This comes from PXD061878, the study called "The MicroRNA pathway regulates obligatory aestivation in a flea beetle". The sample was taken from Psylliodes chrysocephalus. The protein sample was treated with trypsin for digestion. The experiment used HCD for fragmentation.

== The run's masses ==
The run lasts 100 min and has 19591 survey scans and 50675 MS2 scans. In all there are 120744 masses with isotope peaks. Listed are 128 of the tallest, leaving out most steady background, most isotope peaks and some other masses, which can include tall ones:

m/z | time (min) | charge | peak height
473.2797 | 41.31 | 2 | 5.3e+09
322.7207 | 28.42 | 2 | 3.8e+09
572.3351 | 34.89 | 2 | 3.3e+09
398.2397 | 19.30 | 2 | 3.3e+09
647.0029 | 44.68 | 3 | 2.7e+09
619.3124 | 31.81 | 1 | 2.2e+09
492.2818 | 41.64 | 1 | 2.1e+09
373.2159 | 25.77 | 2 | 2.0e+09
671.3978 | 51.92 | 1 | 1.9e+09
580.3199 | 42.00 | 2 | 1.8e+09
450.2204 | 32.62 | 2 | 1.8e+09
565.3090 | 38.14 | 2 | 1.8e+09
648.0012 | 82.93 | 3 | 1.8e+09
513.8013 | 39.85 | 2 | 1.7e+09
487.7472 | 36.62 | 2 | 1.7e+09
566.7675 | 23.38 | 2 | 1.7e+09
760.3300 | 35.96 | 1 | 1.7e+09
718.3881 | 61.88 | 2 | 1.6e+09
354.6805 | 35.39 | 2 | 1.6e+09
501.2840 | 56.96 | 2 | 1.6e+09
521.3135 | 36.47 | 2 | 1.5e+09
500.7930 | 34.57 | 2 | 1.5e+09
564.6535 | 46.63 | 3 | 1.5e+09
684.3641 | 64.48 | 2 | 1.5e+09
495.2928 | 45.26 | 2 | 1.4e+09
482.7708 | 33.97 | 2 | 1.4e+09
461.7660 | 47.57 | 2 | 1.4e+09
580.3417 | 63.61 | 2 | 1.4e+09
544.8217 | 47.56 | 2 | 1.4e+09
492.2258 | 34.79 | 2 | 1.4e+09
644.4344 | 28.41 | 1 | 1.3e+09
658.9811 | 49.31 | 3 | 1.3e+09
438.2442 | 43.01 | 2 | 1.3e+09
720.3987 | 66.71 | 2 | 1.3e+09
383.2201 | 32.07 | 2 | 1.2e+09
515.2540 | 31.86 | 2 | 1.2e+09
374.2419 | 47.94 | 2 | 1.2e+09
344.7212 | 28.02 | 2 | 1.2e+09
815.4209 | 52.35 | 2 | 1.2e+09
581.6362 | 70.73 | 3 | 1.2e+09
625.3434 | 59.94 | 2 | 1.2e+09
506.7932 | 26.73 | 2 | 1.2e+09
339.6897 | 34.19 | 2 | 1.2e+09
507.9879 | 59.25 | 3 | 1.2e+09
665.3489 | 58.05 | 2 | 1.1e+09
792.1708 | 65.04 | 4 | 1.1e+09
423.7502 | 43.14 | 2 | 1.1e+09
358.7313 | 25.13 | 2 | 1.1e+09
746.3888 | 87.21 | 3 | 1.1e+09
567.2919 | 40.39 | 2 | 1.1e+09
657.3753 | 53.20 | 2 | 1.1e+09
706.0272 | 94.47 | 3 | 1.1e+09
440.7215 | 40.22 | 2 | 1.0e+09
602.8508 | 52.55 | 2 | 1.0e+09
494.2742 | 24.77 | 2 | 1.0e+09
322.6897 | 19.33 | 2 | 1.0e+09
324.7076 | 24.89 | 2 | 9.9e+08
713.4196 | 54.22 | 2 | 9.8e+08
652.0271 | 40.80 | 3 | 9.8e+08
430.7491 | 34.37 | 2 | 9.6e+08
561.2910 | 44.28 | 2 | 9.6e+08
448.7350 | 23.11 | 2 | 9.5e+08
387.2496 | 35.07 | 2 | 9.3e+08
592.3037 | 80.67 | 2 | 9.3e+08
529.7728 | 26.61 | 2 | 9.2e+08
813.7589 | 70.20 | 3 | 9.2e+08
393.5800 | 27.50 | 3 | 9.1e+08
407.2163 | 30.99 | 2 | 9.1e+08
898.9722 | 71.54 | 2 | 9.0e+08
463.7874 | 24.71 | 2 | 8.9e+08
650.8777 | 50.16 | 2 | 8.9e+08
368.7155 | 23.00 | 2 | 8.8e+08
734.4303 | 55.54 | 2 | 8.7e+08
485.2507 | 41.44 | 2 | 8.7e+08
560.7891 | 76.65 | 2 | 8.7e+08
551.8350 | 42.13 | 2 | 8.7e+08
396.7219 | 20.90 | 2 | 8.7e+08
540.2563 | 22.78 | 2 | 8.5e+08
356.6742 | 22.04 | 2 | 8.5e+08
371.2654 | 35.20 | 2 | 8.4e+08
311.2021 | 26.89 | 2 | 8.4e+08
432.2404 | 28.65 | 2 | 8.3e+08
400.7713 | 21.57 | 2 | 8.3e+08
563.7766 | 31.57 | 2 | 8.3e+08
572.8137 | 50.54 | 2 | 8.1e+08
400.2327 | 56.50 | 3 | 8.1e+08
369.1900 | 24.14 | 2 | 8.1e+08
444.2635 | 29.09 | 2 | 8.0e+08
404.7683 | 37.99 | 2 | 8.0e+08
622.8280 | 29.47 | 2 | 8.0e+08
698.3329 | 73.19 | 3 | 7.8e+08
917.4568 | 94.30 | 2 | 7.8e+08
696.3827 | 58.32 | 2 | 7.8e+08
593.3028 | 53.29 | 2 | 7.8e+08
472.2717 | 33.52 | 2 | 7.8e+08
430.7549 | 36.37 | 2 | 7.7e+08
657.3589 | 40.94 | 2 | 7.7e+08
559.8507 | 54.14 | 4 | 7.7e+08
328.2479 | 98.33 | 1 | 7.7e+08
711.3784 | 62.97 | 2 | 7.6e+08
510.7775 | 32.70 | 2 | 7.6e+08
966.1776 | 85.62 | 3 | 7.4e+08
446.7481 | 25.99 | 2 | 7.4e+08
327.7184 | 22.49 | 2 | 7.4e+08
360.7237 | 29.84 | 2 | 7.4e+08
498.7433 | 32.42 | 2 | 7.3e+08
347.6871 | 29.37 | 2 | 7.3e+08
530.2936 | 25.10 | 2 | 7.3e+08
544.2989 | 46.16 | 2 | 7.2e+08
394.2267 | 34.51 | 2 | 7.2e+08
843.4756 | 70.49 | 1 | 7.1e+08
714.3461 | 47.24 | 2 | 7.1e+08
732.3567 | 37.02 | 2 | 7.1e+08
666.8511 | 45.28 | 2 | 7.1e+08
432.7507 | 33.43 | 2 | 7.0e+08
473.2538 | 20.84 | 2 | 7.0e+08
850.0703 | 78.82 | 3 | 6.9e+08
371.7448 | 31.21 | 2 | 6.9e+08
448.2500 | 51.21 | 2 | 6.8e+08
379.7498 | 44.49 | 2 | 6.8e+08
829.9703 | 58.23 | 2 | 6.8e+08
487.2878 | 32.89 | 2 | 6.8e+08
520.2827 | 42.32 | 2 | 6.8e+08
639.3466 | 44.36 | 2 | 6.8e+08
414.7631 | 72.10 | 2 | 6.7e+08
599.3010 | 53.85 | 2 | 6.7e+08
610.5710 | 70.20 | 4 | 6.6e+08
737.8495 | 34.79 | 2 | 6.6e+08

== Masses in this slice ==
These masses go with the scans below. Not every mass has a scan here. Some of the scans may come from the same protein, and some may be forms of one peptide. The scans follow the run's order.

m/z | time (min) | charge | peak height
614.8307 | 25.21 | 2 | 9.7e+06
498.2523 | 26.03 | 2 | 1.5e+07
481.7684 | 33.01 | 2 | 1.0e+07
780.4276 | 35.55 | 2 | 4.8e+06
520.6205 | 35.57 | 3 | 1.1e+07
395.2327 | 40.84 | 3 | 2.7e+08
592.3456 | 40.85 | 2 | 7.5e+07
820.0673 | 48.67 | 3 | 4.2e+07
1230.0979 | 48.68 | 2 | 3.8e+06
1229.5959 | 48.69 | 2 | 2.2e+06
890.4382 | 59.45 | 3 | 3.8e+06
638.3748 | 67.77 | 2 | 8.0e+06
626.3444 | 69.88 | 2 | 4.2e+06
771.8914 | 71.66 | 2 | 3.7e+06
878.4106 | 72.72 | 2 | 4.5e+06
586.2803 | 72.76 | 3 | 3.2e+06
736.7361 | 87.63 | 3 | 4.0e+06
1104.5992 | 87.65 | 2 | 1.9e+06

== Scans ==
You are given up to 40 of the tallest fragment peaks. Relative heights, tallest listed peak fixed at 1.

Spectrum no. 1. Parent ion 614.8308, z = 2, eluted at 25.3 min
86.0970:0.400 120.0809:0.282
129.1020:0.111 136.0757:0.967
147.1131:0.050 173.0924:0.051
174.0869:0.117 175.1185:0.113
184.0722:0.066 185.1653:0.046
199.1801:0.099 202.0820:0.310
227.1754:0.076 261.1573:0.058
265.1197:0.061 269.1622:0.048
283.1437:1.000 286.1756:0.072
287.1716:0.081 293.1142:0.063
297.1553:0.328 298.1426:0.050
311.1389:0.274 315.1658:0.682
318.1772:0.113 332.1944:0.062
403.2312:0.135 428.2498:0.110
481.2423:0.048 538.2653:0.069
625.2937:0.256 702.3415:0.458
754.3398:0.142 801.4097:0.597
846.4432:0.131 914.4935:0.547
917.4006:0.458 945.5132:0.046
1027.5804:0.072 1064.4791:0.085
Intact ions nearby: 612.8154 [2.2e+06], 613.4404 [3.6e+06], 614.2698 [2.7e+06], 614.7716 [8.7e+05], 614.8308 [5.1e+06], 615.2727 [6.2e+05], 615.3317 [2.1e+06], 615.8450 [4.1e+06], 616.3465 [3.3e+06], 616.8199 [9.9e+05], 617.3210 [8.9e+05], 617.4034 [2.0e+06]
Peak annotations: 86.0970: imm L/I | 129.1020: y1-H2O | 147.1131: y1 | 174.0869: a2 | 184.0722: b2-H2O | 199.1801: II-CO internal | 202.0820: b2 | 227.1754: II internal | 287.1716: a3 | 297.1553: b3-H2O | 298.1426: b3-NH3 | 315.1658: b3 | 332.1944: y4 | 403.2312: y5 | 428.2498: b4 | 702.3415: y8 | 801.4097: y9 | 914.4935: y10 | 1027.5804: y11
Peptide: NSIIVSPDAGGAK
Conf.: firm
Other candidates: none found
From: ribose-phosphate diphosphokinase (PSYICH_LOCUS4971, A0A9P0CKQ8)

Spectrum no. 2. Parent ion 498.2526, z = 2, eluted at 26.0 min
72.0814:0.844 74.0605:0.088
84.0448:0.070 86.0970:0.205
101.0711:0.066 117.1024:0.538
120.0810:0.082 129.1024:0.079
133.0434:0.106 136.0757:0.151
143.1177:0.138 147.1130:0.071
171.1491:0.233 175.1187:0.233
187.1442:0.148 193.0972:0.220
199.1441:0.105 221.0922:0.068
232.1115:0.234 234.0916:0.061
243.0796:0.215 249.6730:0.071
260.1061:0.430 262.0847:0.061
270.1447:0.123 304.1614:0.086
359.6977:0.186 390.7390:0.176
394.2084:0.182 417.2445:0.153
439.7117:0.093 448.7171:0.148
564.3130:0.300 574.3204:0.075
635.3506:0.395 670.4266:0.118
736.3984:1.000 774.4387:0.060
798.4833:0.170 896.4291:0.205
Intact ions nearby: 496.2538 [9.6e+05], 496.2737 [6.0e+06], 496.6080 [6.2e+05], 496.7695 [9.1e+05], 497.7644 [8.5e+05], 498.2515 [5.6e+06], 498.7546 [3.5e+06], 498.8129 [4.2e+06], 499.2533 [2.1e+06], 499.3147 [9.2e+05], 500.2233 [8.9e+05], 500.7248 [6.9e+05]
Peak annotations: 72.0814: imm V | 74.0605: imm T | 84.0448: imm E-H2O | 86.0970: imm L/I | 120.0810: imm F | 133.0434: imm C(cam) | 175.1187: y1 | 232.1115: a2 | 234.0916: C[+57.0215]T-CO internal | 260.1061: b2 | 262.0847: C[+57.0215]T internal | 304.1614: y2 | 359.6977: y6-H2O^2 | 417.2445: y3 | 439.7117: y7-H2O^2 | 448.7171: y7^2 | 564.3130: y4 | 635.3506: y5 | 736.3984: y6 | 896.4291: y7
Peptide: VC[+57.0215]TAFIER
Conf.: firm
Other candidates: none found
From: Ubiquitin carboxyl-terminal hydrolase (PSYICH_LOCUS13794, A0A9P0GJK8)

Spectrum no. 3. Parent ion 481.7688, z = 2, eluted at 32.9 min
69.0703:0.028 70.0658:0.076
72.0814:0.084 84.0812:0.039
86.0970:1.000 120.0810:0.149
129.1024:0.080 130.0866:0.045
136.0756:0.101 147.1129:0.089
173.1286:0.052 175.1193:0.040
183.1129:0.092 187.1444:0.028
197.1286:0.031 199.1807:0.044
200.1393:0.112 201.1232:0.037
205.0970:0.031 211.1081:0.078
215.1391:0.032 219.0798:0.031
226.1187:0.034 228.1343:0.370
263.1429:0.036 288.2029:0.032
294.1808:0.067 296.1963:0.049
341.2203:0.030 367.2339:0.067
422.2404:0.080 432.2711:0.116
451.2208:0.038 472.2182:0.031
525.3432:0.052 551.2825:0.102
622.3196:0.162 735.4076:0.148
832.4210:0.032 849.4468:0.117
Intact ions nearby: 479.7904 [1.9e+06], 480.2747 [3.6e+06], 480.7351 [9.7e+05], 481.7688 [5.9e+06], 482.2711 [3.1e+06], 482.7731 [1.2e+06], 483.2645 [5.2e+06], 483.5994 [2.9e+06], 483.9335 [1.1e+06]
Peak annotations: 84.0812: imm K-NH3 | 86.0970: imm L/I | 120.0810: imm F | 129.1024: y1-H2O | 130.0866: y1-NH3 | 147.1129: y1 | 200.1393: a2 | 211.1081: b2-NH3 | 228.1343: b2 | 294.1808: y2 | 341.2203: b3 | 422.2404: y4 | 551.2825: y5 | 622.3196: y6 | 735.4076: y7 | 832.4210: y8-NH3 | 849.4468: y8
Peptide: INLAEGAFK
Conf.: firm
Other candidates: none found
From: Ubiquitin carboxyl-terminal hydrolase (PSYICH_LOCUS13794, A0A9P0GJK8)

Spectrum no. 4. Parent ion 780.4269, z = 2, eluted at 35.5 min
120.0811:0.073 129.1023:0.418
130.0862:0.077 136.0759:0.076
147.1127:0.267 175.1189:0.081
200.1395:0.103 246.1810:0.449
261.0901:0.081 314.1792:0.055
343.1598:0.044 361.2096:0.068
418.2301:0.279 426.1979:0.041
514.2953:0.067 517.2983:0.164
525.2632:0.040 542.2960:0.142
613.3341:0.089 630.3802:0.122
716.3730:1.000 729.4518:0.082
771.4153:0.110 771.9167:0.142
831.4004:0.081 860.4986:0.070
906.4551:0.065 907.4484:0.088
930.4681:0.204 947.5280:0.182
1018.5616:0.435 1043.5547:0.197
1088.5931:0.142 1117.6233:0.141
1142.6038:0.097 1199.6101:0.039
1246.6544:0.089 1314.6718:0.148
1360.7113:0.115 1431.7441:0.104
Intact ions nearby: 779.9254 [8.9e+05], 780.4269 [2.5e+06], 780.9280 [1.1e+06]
Peak annotations: 129.1023: y1-H2O | 130.0862: y1-NH3 | 147.1127: y1 | 200.1395: b2 | 246.1810: y2 | 314.1792: b3 | 343.1598: NEV internal | 361.2096: y3 | 418.2301: y4 | 426.1979: b4-NH3 | 514.2953: a5 | 517.2983: y5 | 525.2632: b5-NH3 | 542.2960: b5 | 613.3341: b6 | 630.3802: y6 | 716.3730: y14^2 | 729.4518: y7 | 771.4153: p-H2O^2 | 771.9167: p-NH3^2 | 831.4004: b8 | 860.4986: y8 | 930.4681: b9 | 947.5280: y9 | 1018.5616: y10 | 1043.5547: b10 | 1117.6233: y11 | 1142.6038: b11 | 1246.6544: y12 | 1314.6718: b13 | 1360.7113: y13 | 1431.7441: y14
Peptide: KANEVASMVLVGDVK
Conf.: firm
Other candidates: none found
From: ribose-phosphate diphosphokinase (PSYICH_LOCUS4971, A0A9P0CKQ8)

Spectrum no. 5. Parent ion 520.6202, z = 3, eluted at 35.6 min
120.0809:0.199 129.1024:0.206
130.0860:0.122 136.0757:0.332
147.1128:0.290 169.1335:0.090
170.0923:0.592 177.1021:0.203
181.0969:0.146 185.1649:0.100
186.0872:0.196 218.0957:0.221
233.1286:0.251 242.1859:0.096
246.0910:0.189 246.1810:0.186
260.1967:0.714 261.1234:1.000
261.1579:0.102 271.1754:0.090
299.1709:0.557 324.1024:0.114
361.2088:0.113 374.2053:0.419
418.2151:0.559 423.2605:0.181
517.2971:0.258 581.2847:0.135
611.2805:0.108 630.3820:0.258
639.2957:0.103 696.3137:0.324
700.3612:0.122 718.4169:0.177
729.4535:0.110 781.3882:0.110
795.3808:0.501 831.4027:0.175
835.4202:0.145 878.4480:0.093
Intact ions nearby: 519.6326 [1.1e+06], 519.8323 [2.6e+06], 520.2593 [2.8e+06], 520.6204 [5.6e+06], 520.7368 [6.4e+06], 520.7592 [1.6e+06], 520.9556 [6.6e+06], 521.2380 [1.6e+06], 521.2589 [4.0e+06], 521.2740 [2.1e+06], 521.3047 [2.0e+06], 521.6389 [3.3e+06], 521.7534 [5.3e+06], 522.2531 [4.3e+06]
The same neutral mass as scan 4, at another charge and at about the same time. The peaks in common include scan 4's b8, y1, y2, y3, y5, y6 and y7.
Peak annotations: 129.1024: y1-H2O | 130.0860: y1-NH3 | 147.1128: y1 | 246.1810: y2 | 361.2088: y3 | 517.2971: y5 | 630.3820: y6 | 700.3612: b7 | 729.4535: y7 | 831.4027: b8
Peptide: KANEVASMVLVGDVK
Conf.: firm
Other candidates: none found
From: ribose-phosphate diphosphokinase (PSYICH_LOCUS4971, A0A9P0CKQ8)

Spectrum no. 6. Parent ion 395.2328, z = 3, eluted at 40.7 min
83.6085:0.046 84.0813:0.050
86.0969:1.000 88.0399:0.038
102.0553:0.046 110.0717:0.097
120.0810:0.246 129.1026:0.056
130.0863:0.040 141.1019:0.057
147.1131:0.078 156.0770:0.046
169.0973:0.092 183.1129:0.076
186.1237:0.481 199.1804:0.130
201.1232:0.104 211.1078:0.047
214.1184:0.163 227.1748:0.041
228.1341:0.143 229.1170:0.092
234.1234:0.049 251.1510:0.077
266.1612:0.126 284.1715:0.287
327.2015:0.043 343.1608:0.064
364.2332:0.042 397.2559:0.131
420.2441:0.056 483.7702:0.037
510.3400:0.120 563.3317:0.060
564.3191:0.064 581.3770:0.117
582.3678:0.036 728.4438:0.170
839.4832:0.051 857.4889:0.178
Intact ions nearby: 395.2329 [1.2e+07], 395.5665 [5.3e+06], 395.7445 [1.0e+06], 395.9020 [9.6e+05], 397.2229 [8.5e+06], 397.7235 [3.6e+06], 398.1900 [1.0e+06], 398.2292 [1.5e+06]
Peak annotations: 84.0813: imm K-NH3 | 86.0969: imm L/I | 102.0553: imm E | 110.0717: imm H | 120.0810: imm F | 129.1026: y1-H2O | 130.0863: y1-NH3 | 147.1131: y1 | 186.1237: NV-CO internal | 199.1804: LI-CO internal | 201.1232: VE-CO internal | 211.1078: b2-NH3 | 214.1184: NV internal | 227.1748: LI internal | 228.1341: b2 | 229.1170: VE internal | 251.1510: IH internal | 266.1612: y2-H2O | 284.1715: y2 | 327.2015: b3 | 343.1608: NVE internal | 364.2332: LIH internal | 397.2559: y3 | 420.2441: y7-H2O^2 | 510.3400: y4 | 581.3770: y5 | 728.4438: y6 | 839.4832: y7-H2O | 857.4889: y7
Peptide: INVEFALIHK
Conf.: good
Other candidates: LNVEFALIHK, speculative
Leucine and isoleucine cannot be told apart here.
From: ribose-phosphate diphosphokinase (PSYICH_LOCUS4971, A0A9P0CKQ8)

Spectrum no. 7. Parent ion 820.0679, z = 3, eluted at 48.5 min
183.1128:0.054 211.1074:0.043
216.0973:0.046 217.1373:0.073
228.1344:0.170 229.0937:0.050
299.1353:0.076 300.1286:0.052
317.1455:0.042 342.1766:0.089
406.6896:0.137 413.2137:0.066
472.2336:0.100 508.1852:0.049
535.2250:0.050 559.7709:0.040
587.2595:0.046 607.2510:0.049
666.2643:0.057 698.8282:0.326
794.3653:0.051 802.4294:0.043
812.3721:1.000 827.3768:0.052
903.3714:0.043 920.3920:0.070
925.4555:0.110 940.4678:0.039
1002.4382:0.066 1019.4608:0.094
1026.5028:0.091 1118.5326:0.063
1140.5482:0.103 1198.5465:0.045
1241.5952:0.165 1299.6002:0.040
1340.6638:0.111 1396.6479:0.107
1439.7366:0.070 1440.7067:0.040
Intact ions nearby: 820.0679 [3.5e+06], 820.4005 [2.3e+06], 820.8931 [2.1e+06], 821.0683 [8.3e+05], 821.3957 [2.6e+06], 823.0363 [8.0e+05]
Peak annotations: 211.1074: b2-NH3 | 216.0973: TN internal | 228.1344: b2 | 229.0937: NN internal | 299.1353: TNT-H2O internal | 300.1286: NNA internal | 317.1455: TNT internal | 342.1766: b3 | 406.6896: y7^2 | 413.2137: b4 | 472.2336: y4 | 508.1852: AC[+57.0215]FE internal | 535.2250: PQDGH internal | 587.2595: y5 | 666.2643: PQDGHM internal | 794.3653: y7-H2O | 812.3721: y7 | 903.3714: b8-NH3 | 920.3920: b8 | 925.4555: y8 | 1002.4382: b9-NH3 | 1019.4608: b9 | 1026.5028: y9 | 1118.5326: b10 | 1140.5482: y10 | 1241.5952: y11 | 1340.6638: y12 | 1439.7366: y13
Peptide: INNAC[+57.0215]FEAVVVTNTIPQDGHMK
Conf.: firm
Other candidates: none found
From: ribose-phosphate diphosphokinase (PSYICH_LOCUS4971, A0A9P0CKQ8)

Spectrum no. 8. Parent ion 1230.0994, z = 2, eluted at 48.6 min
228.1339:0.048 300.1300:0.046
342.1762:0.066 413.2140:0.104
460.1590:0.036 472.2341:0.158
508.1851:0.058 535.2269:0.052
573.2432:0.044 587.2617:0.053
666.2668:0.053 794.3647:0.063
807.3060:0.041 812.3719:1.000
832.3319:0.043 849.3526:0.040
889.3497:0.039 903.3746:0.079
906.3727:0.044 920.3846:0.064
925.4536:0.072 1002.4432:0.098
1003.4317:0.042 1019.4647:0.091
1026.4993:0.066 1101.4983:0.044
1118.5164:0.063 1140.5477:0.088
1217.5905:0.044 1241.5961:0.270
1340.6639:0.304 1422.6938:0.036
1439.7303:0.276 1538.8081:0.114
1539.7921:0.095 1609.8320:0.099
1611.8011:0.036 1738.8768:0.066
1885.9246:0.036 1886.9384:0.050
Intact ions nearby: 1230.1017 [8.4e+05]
Peak annotations: 228.1339: b2 | 300.1300: NNA internal | 342.1762: b3 | 413.2140: b4 | 460.1590: NNAC[+57.0215] internal | 472.2341: y4 | 508.1851: AC[+57.0215]FE internal | 535.2269: PQDGH internal | 573.2432: b5 | 587.2617: y5 | 666.2668: PQDGHM internal | 794.3647: y7-H2O | 812.3719: y7 | 832.3319: b7-NH3 | 849.3526: b7 | 903.3746: b8-NH3 | 920.3846: b8 | 925.4536: y8 | 1002.4432: b9-NH3 | 1019.4647: b9 | 1026.4993: y9 | 1101.4983: b10-NH3 | 1118.5164: b10 | 1140.5477: y10 | 1217.5905: b11 | 1241.5961: y11 | 1340.6639: y12 | 1422.6938: y13-NH3 | 1439.7303: y13 | 1538.8081: y14 | 1609.8320: y15 | 1738.8768: y16 | 1885.9246: y17 | 1886.9384: y17 isotope
Peptide: INNAC[+57.0215]FEAVVVTNTIPQDGHMK at M+1
Conf.: firm
Other candidates: none found
From: ribose-phosphate diphosphokinase (PSYICH_LOCUS4971, A0A9P0CKQ8)

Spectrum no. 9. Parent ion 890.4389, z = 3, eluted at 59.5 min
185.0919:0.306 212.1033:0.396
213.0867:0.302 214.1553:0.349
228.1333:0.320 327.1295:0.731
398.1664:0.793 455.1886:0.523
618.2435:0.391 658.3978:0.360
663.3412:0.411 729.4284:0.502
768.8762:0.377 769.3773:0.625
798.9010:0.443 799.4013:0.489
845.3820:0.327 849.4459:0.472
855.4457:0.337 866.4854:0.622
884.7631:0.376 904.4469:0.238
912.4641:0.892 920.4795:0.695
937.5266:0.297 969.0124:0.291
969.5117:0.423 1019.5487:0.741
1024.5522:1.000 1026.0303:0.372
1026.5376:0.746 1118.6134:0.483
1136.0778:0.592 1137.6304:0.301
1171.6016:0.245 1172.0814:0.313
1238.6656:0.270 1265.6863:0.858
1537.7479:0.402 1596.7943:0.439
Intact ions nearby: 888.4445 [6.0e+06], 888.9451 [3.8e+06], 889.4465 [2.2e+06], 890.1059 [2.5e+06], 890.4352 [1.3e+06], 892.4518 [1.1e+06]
Peak annotations: 185.0919: a2 | 212.1033: PN internal | 213.0867: b2 | 228.1333: NI internal | 327.1295: b3 | 398.1664: b4 | 455.1886: b5 | 618.2435: b6 | 658.3978: y6 | 729.4284: y7 | 798.9010: y15^2 | 799.4013: y15^2 isotope | 845.3820: b8 | 849.4459: y8-NH3 | 855.4457: y16^2 | 866.4854: y8 | 912.4641: y17^2 | 937.5266: y9 | 969.0124: y18^2 | 969.5117: y18^2 isotope | 1024.5522: y10 | 1026.0303: y19^2 | 1026.5376: y19^2 isotope | 1136.0778: y21^2 | 1137.6304: y11 | 1171.6016: y22^2 | 1596.7943: y15
Peptide: DPNAGYNININDETISAHAAAEVLR at M+1
Conf.: firm
Other candidates: none found
From: Apolipoprotein D (PSYICH_LOCUS15107, A0A9P0D6Y8)

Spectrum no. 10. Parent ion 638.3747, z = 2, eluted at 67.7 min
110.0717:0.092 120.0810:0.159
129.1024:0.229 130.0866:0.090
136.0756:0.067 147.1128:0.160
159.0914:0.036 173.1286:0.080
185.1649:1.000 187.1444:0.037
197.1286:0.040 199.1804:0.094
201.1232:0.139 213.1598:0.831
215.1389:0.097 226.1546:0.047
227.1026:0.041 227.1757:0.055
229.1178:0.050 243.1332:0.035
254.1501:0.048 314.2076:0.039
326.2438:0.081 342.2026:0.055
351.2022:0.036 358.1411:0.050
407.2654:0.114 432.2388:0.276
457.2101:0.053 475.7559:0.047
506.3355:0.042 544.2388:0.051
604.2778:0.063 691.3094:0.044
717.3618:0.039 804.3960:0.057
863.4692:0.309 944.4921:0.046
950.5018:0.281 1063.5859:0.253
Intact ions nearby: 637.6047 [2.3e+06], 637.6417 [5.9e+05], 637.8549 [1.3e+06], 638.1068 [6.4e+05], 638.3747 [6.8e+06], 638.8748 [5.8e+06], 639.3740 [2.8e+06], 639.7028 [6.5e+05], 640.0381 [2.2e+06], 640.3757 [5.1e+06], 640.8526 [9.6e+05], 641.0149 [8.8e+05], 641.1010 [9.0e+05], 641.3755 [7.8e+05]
Peak annotations: 120.0810: imm F | 129.1024: y1-H2O | 130.0866: y1-NH3 | 147.1128: y1 | 173.1286: LS-CO internal | 185.1649: a2 | 199.1804: LL-CO internal | 201.1232: LS internal | 213.1598: b2 | 227.1026: PE internal | 227.1757: LL internal | 314.2076: LLS internal | 326.2438: b3 | 358.1411: PEM internal | 407.2654: y3 | 432.2388: y7^2 | 457.2101: PEMV internal | 475.7559: y8^2 | 506.3355: y4 | 604.2778: PEMVF internal | 717.3618: PEMVFI internal | 863.4692: y7 | 950.5018: y8 | 1063.5859: y9
Peptide: VLLSPEMVFIK
Conf.: firm
Other candidates: none found
From: Protein-lysine N-methyltransferase SMYD4 (PSYICH_LOCUS655, A0A9P0G4S8)

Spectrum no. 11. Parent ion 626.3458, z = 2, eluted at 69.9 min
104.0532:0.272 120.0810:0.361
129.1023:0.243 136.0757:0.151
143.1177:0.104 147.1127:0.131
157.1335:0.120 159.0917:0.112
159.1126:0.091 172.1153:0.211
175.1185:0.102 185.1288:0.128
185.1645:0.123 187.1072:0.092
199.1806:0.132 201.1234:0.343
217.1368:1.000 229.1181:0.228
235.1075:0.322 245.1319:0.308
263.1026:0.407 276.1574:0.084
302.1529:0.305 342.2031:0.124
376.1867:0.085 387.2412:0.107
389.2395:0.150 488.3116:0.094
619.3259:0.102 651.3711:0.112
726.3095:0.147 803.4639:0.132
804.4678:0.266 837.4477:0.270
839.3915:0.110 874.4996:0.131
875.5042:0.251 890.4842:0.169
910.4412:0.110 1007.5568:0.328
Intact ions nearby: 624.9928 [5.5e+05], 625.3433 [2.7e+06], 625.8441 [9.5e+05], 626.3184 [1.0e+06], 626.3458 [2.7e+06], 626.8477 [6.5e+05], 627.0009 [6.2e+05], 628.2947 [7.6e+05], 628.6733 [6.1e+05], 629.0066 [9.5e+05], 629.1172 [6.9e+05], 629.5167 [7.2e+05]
Peak annotations: 104.0532: imm M | 129.1023: y1-H2O | 136.0757: imm Y | 147.1127: y1 | 159.0917: imm W | 217.1368: a2 | 245.1319: b2 | 276.1574: y2 | 302.1529: b3 | 342.2031: VIE internal | 389.2395: y3 | 488.3116: y4 | 651.3711: y5 | 837.4477: y6 | 1007.5568: y8
Peptide: MLGIWYVIEK
Conf.: firm
Other candidates: none found
From: Apolipoprotein D (PSYICH_LOCUS15107, A0A9P0D6Y8)

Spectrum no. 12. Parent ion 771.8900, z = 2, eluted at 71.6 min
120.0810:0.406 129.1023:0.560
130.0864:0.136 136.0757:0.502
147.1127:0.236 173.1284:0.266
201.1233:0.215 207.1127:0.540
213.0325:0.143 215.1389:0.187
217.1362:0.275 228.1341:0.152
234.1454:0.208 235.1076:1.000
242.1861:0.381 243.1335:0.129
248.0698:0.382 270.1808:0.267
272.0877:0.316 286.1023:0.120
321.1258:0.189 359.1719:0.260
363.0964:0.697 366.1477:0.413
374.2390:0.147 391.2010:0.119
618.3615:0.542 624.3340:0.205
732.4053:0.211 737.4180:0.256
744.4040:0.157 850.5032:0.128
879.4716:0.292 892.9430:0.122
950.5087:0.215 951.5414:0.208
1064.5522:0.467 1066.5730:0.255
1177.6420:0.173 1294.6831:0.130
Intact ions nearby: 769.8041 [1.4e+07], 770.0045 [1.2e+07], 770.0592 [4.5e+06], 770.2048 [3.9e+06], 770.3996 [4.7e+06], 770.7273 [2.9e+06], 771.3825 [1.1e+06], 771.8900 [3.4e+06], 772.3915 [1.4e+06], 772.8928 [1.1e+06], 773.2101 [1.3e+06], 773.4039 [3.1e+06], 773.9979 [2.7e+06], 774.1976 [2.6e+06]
Peak annotations: 120.0810: imm F | 129.1023: y1-H2O | 130.0864: y1-NH3 | 136.0757: imm Y | 147.1127: y1 | 207.1127: a2 | 228.1341: IN internal | 235.1076: b2 | 242.1861: y2-H2O | 359.1719: MIN internal | 366.1477: b3 | 374.2390: y3 | 618.3615: y5 | 732.4053: y6 | 879.4716: y7 | 950.5087: y8 | 1064.5522: y9 | 1177.6420: y10
Peptide: AYMINAFNPFNIK
Conf.: firm
Other candidates: none found
From: Protein-lysine N-methyltransferase SMYD4 (PSYICH_LOCUS655, A0A9P0G4S8)

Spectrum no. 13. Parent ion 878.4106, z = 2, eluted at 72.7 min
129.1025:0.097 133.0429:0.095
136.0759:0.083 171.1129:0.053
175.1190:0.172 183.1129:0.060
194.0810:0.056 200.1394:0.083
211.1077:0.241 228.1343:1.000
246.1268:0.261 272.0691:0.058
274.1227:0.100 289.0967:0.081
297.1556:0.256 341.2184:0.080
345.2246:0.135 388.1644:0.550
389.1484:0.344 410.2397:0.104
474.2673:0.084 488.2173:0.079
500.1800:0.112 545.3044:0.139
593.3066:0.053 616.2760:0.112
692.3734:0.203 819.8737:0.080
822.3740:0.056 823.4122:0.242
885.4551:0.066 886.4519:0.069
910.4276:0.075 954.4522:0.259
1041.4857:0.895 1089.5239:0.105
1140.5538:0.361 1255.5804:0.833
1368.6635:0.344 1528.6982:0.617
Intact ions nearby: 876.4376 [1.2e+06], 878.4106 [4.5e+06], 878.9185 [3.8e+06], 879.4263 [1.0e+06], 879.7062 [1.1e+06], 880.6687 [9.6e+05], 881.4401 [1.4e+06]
Peak annotations: 133.0429: imm C(cam) | 171.1129: AV internal | 175.1190: y1 | 200.1394: a2 | 211.1077: b2-NH3 | 228.1343: b2 | 246.1268: C[+57.0215]I-CO internal | 274.1227: C[+57.0215]I internal | 289.0967: QC[+57.0215] internal | 345.2246: y3 | 388.1644: b3 | 389.1484: C[+57.0215]ID internal | 474.2673: y4 | 488.2173: C[+57.0215]IDV internal | 545.3044: y5 | 616.2760: b5 | 692.3734: y6 | 819.8737: y14-H2O^2 | 823.4122: y7 | 954.4522: y8 | 1041.4857: y9 | 1140.5538: y10 | 1255.5804: y11 | 1368.6635: y12 | 1528.6982: y13
Peptide: VQC[+57.0215]IDVSMMFAEAVR
Conf.: good
Other candidates: none found
From: ribose-phosphate diphosphokinase (PSYICH_LOCUS4971, A0A9P0CKQ8)

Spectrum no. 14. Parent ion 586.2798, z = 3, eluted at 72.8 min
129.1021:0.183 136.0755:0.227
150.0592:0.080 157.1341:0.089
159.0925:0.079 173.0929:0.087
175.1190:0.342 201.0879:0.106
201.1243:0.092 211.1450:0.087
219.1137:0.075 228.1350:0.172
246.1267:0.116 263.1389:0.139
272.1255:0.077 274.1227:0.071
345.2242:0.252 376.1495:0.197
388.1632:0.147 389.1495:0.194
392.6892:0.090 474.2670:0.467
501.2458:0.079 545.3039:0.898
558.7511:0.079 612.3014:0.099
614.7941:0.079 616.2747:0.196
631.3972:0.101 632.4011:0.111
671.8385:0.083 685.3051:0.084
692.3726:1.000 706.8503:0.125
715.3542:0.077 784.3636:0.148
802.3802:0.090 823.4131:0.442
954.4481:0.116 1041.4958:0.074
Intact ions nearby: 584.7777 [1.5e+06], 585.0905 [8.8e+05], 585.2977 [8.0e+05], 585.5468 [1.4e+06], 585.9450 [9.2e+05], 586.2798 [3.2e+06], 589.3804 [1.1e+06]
Peak annotations: 173.0929: AE-CO internal | 175.1190: y1 | 201.0879: AE internal | 219.1137: FA internal | 228.1350: b2 | 246.1267: C[+57.0215]I-CO internal | 272.1255: AEA internal | 274.1227: C[+57.0215]I internal | 345.2242: y3 | 388.1632: b3 | 389.1495: C[+57.0215]ID internal | 474.2670: y4 | 501.2458: b4 | 545.3039: y5 | 616.2747: b5 | 692.3726: y6 | 715.3542: b6 | 784.3636: b7-H2O | 802.3802: b7 | 823.4131: y7 | 954.4481: y8 | 1041.4958: y9
Peptide: VQC[+57.0215]IDVSMMFAEAVR at M+1
Conf.: firm
Other candidates: none found
From: ribose-phosphate diphosphokinase (PSYICH_LOCUS4971, A0A9P0CKQ8)

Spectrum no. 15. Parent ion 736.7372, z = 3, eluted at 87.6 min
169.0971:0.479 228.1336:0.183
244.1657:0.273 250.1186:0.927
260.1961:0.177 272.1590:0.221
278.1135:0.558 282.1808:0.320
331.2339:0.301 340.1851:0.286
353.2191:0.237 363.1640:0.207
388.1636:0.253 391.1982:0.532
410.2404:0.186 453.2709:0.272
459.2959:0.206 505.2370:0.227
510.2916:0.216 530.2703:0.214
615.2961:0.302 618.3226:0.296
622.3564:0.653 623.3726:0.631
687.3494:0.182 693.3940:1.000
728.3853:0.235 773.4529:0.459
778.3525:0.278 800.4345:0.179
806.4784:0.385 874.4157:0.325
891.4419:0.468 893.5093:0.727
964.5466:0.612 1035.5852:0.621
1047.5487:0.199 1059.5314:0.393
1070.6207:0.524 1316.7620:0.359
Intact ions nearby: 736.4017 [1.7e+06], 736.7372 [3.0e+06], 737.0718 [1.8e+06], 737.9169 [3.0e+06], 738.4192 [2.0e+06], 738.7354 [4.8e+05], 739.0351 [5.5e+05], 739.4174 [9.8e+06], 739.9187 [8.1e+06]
Peak annotations: 169.0971: PA internal | 228.1336: IN internal | 250.1186: a2 | 260.1961: y2 | 272.1590: ASI internal | 278.1135: b2 | 282.1808: IPA internal | 331.2339: y3 | 353.2191: PAIA internal | 363.1640: AYQ internal | 388.1636: NLC[+57.0215] internal | 391.1982: b3 | 459.2959: y4 | 505.2370: b4 | 618.3226: b5 | 622.3564: y5 | 693.3940: y6 | 778.3525: b6 | 806.4784: y7 | 874.4157: b7-NH3 | 891.4419: b7 | 893.5093: y8 | 964.5466: y9 | 1035.5852: y10 | 1059.5314: b9 | 1316.7620: y13
Peptide: NYINLC[+57.0215]IPAIAASIAYQALK at M+1
Conf.: firm
Other candidates: none found
From: Protein-lysine N-methyltransferase SMYD4 (PSYICH_LOCUS655, A0A9P0G4S8)

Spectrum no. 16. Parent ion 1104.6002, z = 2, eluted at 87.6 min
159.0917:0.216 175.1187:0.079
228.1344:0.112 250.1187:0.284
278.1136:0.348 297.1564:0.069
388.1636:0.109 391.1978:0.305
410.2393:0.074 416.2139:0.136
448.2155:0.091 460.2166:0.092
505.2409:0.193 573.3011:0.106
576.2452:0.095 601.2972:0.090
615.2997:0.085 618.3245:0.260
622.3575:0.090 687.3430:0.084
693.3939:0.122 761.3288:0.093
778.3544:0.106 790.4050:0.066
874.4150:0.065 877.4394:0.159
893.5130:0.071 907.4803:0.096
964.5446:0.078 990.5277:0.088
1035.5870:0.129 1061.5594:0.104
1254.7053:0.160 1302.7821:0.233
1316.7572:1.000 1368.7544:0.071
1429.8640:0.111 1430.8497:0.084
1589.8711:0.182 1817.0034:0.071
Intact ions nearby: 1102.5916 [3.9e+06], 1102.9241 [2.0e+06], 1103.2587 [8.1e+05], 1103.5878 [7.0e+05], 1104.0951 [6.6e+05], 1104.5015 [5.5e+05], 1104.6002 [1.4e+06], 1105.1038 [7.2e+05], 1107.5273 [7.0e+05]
Peak annotations: 228.1344: IN internal | 250.1187: a2 | 278.1136: b2 | 388.1636: NLC[+57.0215] internal | 391.1978: b3 | 505.2409: b4 | 601.2972: b5-NH3 | 618.3245: b5 | 622.3575: y5 | 693.3939: y6 | 761.3288: b6-NH3 | 778.3544: b6 | 874.4150: b7-NH3 | 893.5130: y8 | 964.5446: y9 | 1035.5870: y10 | 1316.7572: y13 | 1589.8711: y15 | 1817.0034: y17
Peptide: NYINLC[+57.0215]IPAIAASIAYQALK at M+1
Conf.: firm
Other candidates: none found
From: Protein-lysine N-methyltransferase SMYD4 (PSYICH_LOCUS655, A0A9P0G4S8)

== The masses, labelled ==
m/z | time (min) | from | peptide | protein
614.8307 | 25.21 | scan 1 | NSIIVSPDAGGAK | ribose-phosphate diphosphokinase (A0A9P0CKQ8)
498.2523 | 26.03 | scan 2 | VC[+57.0215]TAFIER | Ubiquitin carboxyl-terminal hydrolase (A0A9P0GJK8)
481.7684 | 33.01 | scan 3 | INLAEGAFK | Ubiquitin carboxyl-terminal hydrolase (A0A9P0GJK8)
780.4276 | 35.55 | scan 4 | KANEVASMVLVGDVK | ribose-phosphate diphosphokinase (A0A9P0CKQ8)
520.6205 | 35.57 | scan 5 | KANEVASMVLVGDVK | ribose-phosphate diphosphokinase (A0A9P0CKQ8)
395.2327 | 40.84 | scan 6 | INVEFALIHK | ribose-phosphate diphosphokinase (A0A9P0CKQ8)
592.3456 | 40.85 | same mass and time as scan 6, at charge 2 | INVEFALIHK | ribose-phosphate diphosphokinase (A0A9P0CKQ8)
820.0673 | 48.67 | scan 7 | INNAC[+57.0215]FEAVVVTNTIPQDGHMK | ribose-phosphate diphosphokinase (A0A9P0CKQ8)
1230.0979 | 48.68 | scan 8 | INNAC[+57.0215]FEAVVVTNTIPQDGHMK at M+1 | ribose-phosphate diphosphokinase (A0A9P0CKQ8)
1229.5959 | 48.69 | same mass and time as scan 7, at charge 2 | INNAC[+57.0215]FEAVVVTNTIPQDGHMK | ribose-phosphate diphosphokinase (A0A9P0CKQ8)
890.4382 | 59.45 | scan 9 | DPNAGYNININDETISAHAAAEVLR at M+1 | Apolipoprotein D (A0A9P0D6Y8)
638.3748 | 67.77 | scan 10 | VLLSPEMVFIK | Protein-lysine N-methyltransferase SMYD4 (A0A9P0G4S8)
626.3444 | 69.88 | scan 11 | MLGIWYVIEK | Apolipoprotein D (A0A9P0D6Y8)
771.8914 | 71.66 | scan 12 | AYMINAFNPFNIK | Protein-lysine N-methyltransferase SMYD4 (A0A9P0G4S8)
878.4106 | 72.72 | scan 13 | VQC[+57.0215]IDVSMMFAEAVR | ribose-phosphate diphosphokinase (A0A9P0CKQ8)
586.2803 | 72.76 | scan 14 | VQC[+57.0215]IDVSMMFAEAVR at M+1 | ribose-phosphate diphosphokinase (A0A9P0CKQ8)
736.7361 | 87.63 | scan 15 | NYINLC[+57.0215]IPAIAASIAYQALK at M+1 | Protein-lysine N-methyltransferase SMYD4 (A0A9P0G4S8)
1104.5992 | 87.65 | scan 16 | NYINLC[+57.0215]IPAIAASIAYQALK at M+1 | Protein-lysine N-methyltransferase SMYD4 (A0A9P0G4S8)

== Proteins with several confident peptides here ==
- Scans 1, 4, 5, 6, 7, 8, 13 and 14: 5 peptides of ribose-phosphate diphosphokinase (PSYICH_LOCUS4971, A0A9P0CKQ8). These scans cover residues 232-244, 253-262, 266-280, 329-350 and 355-369 of its 386 residues.
- Scans 2 and 3: 2 peptides of Ubiquitin carboxyl-terminal hydrolase (PSYICH_LOCUS13794, A0A9P0GJK8). These scans cover residues 110-118 and 209-216 of its 233 residues.
- Scans 9 and 11: 2 peptides of Apolipoprotein D (PSYICH_LOCUS15107, A0A9P0D6Y8). These scans cover residues 42-51 and 192-216 of its 263 residues.
- Scans 10, 12, 15 and 16: 3 peptides of Protein-lysine N-methyltransferase SMYD4 (PSYICH_LOCUS655, A0A9P0G4S8). These scans cover residues 274-284, 324-343 and 368-380 of its 552 residues.